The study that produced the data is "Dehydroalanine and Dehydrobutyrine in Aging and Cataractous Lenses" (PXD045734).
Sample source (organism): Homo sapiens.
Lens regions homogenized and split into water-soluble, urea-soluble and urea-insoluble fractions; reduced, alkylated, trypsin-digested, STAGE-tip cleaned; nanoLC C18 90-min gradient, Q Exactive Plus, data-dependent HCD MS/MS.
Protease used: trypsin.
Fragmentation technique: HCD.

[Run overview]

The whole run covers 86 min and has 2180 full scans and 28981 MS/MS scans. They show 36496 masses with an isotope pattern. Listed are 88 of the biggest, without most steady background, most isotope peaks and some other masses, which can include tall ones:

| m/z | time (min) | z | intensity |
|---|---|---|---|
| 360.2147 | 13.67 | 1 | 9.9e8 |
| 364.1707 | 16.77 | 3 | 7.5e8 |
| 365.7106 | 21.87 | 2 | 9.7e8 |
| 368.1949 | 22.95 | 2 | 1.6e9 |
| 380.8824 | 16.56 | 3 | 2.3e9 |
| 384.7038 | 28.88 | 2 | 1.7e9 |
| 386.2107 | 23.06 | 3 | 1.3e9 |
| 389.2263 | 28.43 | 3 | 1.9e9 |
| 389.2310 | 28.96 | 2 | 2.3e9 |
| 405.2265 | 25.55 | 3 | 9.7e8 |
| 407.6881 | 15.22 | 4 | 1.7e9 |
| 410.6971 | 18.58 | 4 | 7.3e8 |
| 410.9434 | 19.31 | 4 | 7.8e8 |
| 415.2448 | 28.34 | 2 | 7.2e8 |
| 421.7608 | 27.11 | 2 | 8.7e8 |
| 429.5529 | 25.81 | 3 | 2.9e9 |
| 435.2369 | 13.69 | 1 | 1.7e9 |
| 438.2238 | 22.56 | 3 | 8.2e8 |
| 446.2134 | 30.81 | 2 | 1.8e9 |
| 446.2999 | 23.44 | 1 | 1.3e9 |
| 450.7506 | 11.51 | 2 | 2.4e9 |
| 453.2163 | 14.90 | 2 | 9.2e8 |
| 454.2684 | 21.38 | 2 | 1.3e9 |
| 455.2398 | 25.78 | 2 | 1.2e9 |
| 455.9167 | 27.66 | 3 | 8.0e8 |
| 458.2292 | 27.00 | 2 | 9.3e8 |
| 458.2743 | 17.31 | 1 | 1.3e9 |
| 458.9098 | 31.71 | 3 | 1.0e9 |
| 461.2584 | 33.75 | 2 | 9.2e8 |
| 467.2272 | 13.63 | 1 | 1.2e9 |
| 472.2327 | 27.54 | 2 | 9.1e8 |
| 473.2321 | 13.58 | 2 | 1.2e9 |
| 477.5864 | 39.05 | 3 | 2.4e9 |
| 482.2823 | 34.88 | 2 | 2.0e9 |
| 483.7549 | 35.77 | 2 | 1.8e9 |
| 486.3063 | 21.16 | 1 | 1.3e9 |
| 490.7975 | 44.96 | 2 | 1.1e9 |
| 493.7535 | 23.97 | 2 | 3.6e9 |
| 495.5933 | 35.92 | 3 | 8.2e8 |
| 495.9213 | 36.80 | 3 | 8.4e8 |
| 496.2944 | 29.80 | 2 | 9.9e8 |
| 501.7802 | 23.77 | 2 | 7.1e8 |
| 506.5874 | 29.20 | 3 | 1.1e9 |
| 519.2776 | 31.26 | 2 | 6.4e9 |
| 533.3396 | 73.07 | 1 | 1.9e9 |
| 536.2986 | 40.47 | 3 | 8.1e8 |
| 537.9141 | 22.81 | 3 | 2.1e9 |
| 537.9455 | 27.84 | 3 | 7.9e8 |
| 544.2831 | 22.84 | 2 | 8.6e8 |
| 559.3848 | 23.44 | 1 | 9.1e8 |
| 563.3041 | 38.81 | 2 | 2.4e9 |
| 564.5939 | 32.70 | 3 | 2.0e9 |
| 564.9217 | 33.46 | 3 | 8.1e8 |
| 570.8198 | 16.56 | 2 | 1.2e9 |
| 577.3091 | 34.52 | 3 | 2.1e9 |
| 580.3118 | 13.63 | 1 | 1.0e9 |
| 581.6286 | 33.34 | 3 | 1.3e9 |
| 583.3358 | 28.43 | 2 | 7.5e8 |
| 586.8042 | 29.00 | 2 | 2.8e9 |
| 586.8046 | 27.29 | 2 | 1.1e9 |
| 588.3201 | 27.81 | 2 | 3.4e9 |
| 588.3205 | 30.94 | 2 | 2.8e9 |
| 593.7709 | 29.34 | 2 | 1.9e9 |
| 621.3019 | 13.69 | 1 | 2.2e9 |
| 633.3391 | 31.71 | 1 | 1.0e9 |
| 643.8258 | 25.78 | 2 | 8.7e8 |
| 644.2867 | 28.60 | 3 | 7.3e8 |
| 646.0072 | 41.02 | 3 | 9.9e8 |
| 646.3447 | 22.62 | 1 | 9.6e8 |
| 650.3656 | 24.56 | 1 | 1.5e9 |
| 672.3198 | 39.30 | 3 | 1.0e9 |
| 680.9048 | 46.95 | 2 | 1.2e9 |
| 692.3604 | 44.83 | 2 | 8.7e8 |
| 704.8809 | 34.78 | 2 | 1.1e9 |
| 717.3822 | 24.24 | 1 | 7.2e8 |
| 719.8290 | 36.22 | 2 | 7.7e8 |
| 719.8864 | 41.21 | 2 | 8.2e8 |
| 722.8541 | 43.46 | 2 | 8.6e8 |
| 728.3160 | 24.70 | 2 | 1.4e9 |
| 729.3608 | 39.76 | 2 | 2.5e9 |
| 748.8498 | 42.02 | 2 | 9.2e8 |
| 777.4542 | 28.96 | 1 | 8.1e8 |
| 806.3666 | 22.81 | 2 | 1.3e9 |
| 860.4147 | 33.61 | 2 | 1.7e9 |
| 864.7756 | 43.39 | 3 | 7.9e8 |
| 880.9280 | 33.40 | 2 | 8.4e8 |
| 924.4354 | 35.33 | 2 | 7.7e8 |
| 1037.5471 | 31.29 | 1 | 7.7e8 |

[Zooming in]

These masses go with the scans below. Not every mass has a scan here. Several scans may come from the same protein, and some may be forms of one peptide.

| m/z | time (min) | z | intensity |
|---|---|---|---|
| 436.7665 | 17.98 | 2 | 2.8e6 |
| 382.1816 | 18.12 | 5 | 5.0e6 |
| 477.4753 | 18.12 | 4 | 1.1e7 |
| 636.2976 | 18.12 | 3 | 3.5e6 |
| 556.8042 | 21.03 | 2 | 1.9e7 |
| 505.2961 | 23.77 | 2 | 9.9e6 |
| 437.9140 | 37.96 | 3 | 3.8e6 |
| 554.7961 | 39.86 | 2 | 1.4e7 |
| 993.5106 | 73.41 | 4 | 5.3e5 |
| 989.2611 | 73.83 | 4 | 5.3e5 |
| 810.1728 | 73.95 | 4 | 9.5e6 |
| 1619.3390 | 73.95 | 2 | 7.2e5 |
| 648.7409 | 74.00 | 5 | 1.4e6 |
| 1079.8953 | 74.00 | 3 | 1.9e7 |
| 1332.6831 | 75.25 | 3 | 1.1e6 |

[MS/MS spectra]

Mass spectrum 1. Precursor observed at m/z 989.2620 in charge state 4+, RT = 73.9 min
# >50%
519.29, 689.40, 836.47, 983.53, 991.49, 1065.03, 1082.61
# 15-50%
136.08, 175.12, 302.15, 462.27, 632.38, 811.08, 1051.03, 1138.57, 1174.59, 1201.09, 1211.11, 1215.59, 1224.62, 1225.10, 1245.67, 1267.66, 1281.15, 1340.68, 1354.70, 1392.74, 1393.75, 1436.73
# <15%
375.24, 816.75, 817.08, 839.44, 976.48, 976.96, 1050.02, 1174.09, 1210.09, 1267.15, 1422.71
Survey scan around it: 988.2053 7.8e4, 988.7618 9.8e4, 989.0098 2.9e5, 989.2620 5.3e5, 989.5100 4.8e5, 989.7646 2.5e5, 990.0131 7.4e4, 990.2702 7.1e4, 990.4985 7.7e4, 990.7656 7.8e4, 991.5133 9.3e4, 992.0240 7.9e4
Fragment annotation:
175.12	y1
375.24	y3
462.27	y4
519.29	y5
632.38	y6
689.40	y7
836.47	y8
983.53	y9
1082.61	y10
1245.67	y11
1392.74	y12
991.49	b16(2+)
1065.03	b17(2+)
1138.57	b18(2+)
1174.09	b19(2+)
1224.62	b20(2+)
816.75	b20(3+)
1281.15	b21(2+)
1354.70	b22(2+)
1215.59	b20-H2O(2+)
136.08	Imm-Y
817.08	b20(3+) iso1
1174.59	b19(2+) iso1
1393.75	y12 iso1
Peptide: MWELRSASFWRAIFAEFFATLFYVFFGLGSSLR at M+1 [99%]

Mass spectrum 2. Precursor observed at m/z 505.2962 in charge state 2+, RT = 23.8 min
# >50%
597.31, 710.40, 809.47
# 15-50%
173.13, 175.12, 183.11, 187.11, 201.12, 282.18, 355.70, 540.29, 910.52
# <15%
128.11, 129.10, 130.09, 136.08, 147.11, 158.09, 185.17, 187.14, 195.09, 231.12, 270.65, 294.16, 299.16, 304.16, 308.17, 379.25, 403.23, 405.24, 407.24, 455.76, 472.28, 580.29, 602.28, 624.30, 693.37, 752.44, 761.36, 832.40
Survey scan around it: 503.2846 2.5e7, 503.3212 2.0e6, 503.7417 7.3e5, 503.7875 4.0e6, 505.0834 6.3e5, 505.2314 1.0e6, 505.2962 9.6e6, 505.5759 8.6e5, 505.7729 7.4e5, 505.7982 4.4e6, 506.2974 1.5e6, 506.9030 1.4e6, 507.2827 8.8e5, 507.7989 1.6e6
Fragment annotation:
175.12	y1
304.16	y2
403.23	y3
540.29	y4
270.65	y4(2+)
597.31	y5
299.16	y5(2+)
710.40	y6
355.70	y6(2+)
809.47	y7
405.24	y7(2+)
910.52	y8
455.76	y8(2+)
201.12	b2
158.09	y1-NH3
580.29	y5-NH3
693.37	y6-NH3
183.11	b2-H2O
282.18	b3-H2O
173.13	a2
195.09	int. GH
294.16	int. GHV
308.17	int. LGH
407.24	int. VLGH
Peptide: VTVLGHVQ[+0.9840]R [99%]

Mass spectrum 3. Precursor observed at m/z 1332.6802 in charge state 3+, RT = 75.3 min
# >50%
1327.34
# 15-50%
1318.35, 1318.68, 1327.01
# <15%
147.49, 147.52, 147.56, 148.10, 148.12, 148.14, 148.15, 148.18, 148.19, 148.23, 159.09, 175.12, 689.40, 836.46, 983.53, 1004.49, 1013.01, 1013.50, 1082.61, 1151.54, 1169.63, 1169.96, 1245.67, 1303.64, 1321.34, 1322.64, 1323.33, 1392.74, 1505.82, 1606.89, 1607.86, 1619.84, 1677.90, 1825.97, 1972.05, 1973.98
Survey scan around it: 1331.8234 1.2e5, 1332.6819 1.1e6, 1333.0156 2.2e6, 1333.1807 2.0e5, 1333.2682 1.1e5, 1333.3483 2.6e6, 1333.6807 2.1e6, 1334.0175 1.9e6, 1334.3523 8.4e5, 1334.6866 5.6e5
Fragment annotation:
175.12	y1
689.40	y7
836.46	y8
983.53	y9
1082.61	y10
1245.67	y11
1392.74	y12
1505.82	y13
1606.89	y14
1677.90	y15
1972.05	y17
1169.63	y30(3+)
1151.54	b9
1013.01	b16(2+)
1004.49	b16-NH3(2+)
1327.01	prec-NH3(3+)
159.09	Imm-W
1169.96	y30(3+) iso1
1327.34	prec-NH3(3+) iso1
Peptide: [+43.0058]-MWELRSASFWRAIFAEFFATLFYVFFGLGSSLR [25%]

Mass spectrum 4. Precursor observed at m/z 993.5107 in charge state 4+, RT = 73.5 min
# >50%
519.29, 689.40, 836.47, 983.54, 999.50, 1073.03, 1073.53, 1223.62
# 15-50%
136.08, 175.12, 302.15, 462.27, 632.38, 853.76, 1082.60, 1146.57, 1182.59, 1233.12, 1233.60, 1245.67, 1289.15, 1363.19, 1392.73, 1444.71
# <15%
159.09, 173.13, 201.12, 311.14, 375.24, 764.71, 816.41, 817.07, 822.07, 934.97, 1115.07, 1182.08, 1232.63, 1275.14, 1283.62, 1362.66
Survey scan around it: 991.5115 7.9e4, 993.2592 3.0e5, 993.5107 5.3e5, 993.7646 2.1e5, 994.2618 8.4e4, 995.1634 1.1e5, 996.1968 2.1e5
Fragment annotation:
175.12	y1
375.24	y3
462.27	y4
519.29	y5
632.38	y6
689.40	y7
836.47	y8
983.54	y9
1082.60	y10
1245.67	y11
1392.73	y12
934.97	b15(2+)
999.50	b16(2+)
1073.03	b17(2+)
1146.57	b18(2+)
764.71	b18(3+)
1182.08	b19(2+)
822.07	b20(3+)
1289.15	b21(2+)
173.13	int. SL-CO
201.12	int. SL
311.14	int. FY
136.08	Imm-Y
159.09	Imm-W
1073.53	b17(2+) iso1
Peptide: M[+15.9949]WELRSASFWRAIFAEFFATLFYVFFGLGSSLR at M+2 [50%]; or MW[+15.9949]ELRSASFWRAIFAEFFATLFYVFFGLGSSLR at M+2 [25%]; or MWELRSASFW[+15.9949]RAIFAEFFATLFYVFFGLGSSLR at M+2 [25%]
The fragments leave the site open.

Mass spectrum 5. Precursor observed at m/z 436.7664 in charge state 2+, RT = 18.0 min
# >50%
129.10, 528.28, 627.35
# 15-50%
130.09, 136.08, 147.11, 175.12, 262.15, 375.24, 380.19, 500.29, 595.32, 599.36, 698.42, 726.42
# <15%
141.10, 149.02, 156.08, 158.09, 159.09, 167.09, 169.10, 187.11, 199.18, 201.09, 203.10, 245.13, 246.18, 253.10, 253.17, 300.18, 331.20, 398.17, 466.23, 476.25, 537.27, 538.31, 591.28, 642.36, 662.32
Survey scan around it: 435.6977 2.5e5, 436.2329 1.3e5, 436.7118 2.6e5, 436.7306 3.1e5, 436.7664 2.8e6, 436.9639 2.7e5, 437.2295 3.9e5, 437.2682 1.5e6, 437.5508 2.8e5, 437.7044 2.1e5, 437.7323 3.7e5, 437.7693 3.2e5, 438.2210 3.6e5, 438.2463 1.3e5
Fragment annotation:
147.11	y1
246.18	y2
528.28	b4
627.35	b5
726.42	b6
129.10	y1-H2O
130.09	y1-NH3
253.17	b2-NH3
500.29	a4
599.36	a5
698.42	a6
Peptide: LREQ[+0.9840]VVK [90%]

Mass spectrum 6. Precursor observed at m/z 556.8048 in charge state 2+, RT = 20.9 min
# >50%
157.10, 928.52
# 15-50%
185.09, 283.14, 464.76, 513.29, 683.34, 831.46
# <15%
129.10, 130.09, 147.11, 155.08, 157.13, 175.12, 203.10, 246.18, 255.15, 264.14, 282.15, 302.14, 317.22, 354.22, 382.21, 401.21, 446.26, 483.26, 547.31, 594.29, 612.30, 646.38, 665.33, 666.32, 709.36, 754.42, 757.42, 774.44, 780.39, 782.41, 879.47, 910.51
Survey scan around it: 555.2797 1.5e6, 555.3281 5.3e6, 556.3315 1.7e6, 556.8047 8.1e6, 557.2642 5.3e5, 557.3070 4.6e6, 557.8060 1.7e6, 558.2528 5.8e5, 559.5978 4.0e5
Fragment annotation:
147.11	y1
246.18	y2
317.22	y3
446.26	y4
547.31	y5
646.38	y6
774.44	y7
831.46	y8
928.52	y9
464.76	y9(2+)
513.29	y10(2+)
185.09	b2
282.15	b3
129.10	y1-H2O
130.09	y1-NH3
757.42	y7-NH3
910.51	y9-H2O
264.14	b3-H2O
157.10	a2
155.08	int. PG
283.14	int. PGQ
302.14	int. TEA
382.21	int. PGQV
401.21	int. VTEA
483.26	int. PGQVT
612.30	int. PGQVTE
Peptide: SPPGQVTEAVK [99%]

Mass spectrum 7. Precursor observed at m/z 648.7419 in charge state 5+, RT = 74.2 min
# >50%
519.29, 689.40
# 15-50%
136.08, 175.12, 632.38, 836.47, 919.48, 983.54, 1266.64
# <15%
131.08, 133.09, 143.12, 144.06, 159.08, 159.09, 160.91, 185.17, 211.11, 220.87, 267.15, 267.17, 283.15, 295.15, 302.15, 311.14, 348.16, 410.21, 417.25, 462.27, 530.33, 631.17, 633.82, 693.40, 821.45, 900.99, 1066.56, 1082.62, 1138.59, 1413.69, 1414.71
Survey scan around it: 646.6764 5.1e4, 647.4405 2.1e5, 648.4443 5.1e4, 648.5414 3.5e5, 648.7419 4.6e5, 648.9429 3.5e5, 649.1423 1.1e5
Fragment annotation:
175.12	y1
462.27	y4
519.29	y5
632.38	y6
689.40	y7
836.47	y8
983.54	y9
1082.62	y10
159.08	b2
919.48	b8
1066.56	b9
1266.64	b11
633.82	b11(2+)
1413.69	b12
131.08	a2
267.15	int. FF-CO
283.15	int. FY-CO
295.15	int. FF
311.14	int. FY
348.16	int. FAE
410.21	int. FYV
136.08	Imm-Y
159.09	Imm-W
1414.71	b12 iso1
Peptide: SASFWRAIFAEFFATLFYVFFGLGSSLR at M+2 [90%]

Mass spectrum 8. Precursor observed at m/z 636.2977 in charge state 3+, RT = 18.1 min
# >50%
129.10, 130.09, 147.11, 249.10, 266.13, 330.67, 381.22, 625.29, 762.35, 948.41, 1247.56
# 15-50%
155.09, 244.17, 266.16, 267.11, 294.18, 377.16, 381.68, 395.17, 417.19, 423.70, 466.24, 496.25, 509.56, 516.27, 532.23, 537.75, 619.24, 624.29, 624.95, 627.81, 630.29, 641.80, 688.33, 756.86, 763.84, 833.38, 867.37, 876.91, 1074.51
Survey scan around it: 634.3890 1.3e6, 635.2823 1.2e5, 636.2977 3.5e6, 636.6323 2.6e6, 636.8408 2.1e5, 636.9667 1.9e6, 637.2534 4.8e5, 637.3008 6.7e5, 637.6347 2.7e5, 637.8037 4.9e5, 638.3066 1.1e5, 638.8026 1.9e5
Fragment annotation:
147.11	y1
294.18	y2
381.22	y3
496.25	y4
625.29	y5
762.35	y6
381.68	y6(2+)
833.38	y7
417.19	y7(2+)
948.41	y8
1247.56	y11
624.29	y11(2+)
688.33	y12(2+)
756.86	y13(2+)
266.13	b2
395.17	b3
532.23	b4
330.67	b5(2+)
423.70	b7(2+)
1074.51	b9
537.75	b9(2+)
641.80	b11(2+)
763.84	b13(2+)
129.10	y1-H2O
130.09	y1-NH3
876.91	y15-NH3(2+)
249.10	b2-NH3
377.16	b3-H2O
630.29	prec-H2O(3+)
266.16	int. HK
267.11	int. EH
Peptide: HQEHKGEIDAHEDSFK [99%]

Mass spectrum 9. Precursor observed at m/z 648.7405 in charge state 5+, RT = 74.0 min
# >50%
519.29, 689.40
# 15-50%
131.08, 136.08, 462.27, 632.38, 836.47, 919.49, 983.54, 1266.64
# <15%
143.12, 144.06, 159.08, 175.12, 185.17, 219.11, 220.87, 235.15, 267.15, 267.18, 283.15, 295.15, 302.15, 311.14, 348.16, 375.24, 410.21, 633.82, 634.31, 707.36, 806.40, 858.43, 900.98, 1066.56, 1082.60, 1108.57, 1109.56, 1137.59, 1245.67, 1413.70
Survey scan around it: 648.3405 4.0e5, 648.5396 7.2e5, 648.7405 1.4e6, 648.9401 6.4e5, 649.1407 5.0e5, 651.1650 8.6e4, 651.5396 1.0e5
Fragment annotation:
175.12	y1
375.24	y3
462.27	y4
519.29	y5
632.38	y6
689.40	y7
836.47	y8
983.54	y9
1082.60	y10
1245.67	y11
159.08	b2
806.40	b7
919.49	b8
1066.56	b9
1137.59	b10
1266.64	b11
633.82	b11(2+)
1413.70	b12
707.36	b12(2+)
858.43	b15-NH3(2+)
131.08	a2
219.11	int. FA
267.15	int. FF-CO
283.15	int. FY-CO
295.15	int. FF
311.14	int. FY
348.16	int. FAE
410.21	int. FYV
136.08	Imm-Y
Peptide: SASFWRAIFAEFFATLFYVFFGLGSSLR at M+2 [99%]

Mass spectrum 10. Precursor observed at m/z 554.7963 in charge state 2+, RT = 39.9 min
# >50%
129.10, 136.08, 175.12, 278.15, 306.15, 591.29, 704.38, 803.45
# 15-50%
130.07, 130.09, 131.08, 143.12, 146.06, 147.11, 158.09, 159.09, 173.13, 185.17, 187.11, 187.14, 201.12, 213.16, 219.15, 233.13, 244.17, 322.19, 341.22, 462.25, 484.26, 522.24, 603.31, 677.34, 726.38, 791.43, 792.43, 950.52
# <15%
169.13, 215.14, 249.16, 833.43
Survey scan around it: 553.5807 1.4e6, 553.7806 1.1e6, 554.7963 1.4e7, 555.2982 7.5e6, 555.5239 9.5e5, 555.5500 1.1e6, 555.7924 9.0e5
Fragment annotation:
175.12	y1
462.25	y4
591.29	y5
704.38	y6
803.45	y7
950.52	y8
306.15	b2
158.09	y1-NH3
131.08	a1
278.15	a2
185.17	int. VL-CO
213.16	int. VL
Peptide: [+57.0215]-TFVLEVMGR [65%]

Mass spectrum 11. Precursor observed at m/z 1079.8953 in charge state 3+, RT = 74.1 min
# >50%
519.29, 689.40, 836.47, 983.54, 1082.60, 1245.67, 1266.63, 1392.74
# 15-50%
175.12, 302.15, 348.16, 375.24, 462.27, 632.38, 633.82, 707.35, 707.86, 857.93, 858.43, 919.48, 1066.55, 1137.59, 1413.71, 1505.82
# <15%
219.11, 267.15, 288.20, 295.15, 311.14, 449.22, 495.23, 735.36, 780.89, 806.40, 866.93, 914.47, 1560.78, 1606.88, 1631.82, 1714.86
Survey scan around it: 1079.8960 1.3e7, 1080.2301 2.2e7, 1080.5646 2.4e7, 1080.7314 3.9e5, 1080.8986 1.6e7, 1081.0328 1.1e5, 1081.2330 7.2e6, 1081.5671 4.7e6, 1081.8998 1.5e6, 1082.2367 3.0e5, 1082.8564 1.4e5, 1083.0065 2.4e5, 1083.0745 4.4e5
Fragment annotation:
175.12	y1
288.20	y2
375.24	y3
462.27	y4
519.29	y5
632.38	y6
689.40	y7
836.47	y8
983.54	y9
1082.60	y10
1245.67	y11
1392.74	y12
1505.82	y13
1606.88	y14
735.36	b6
806.40	b7
919.48	b8
1066.55	b9
1137.59	b10
1266.63	b11
633.82	b11(2+)
1413.71	b12
707.35	b12(2+)
1560.78	b13
780.89	b13(2+)
1631.82	b14
866.93	b15(2+)
1714.86	b15-H2O
857.93	b15-H2O(2+)
858.43	b15-NH3(2+)
914.47	b16-H2O(2+)
219.11	int. FA
267.15	int. FF-CO
295.15	int. FF
311.14	int. FY
348.16	int. FAE
495.23	int. FAEF
707.86	b12(2+) iso1
Peptide: SASFWRAIFAEFFATLFYVFFGLGSSLR [99%]

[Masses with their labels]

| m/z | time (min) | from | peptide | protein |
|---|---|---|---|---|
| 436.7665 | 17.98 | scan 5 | LREQ[+0.9840]VVK | AKR1B1 |
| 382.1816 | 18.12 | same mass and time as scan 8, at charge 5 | HQEHKGEIDAHEDSFK | SPTAN1 |
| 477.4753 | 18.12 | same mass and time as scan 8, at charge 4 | HQEHKGEIDAHEDSFK | SPTAN1 |
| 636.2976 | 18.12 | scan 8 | HQEHKGEIDAHEDSFK | SPTAN1 |
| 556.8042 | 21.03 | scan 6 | SPPGQVTEAVK | AKR1B1 |
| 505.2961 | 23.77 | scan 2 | VTVLGHVQ[+0.9840]R | PFKL (or a close relative) |
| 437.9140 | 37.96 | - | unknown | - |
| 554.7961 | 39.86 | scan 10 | [+57.0215]-TFVLEVMGR (uncertain) | PFKL (or a close relative), if the peptide is right |
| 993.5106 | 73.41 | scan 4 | M[+15.9949]WELRSASFWRAIFAEFFATLFYVFFGLGSSLR at M+2 (site uncertain) | MIP |
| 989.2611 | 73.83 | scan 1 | MWELRSASFWRAIFAEFFATLFYVFFGLGSSLR at M+1 | MIP |
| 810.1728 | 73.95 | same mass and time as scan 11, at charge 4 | SASFWRAIFAEFFATLFYVFFGLGSSLR | MIP |
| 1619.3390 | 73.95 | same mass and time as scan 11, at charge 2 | SASFWRAIFAEFFATLFYVFFGLGSSLR | MIP |
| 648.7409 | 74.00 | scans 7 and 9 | SASFWRAIFAEFFATLFYVFFGLGSSLR at M+2 | MIP |
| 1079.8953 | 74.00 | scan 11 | SASFWRAIFAEFFATLFYVFFGLGSSLR | MIP |
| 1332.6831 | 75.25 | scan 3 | [+43.0058]-MWELRSASFWRAIFAEFFATLFYVFFGLGSSLR (only a guess) | MIP, if the peptide is right |

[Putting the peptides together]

- Scans 1, 4, 7, 9 and 11: 2 peptides of Lens fiber major intrinsic protein (MIP, P30301). These scans cover residues 1-33 of its 263 residues. Scan 3 may belong here too.
- Scans 5 and 6: 2 peptides of Aldo-keto reductase family 1 member B1 (AKR1B1, P15121). These scans cover residues 23-33 and 63-69 of its 316 residues.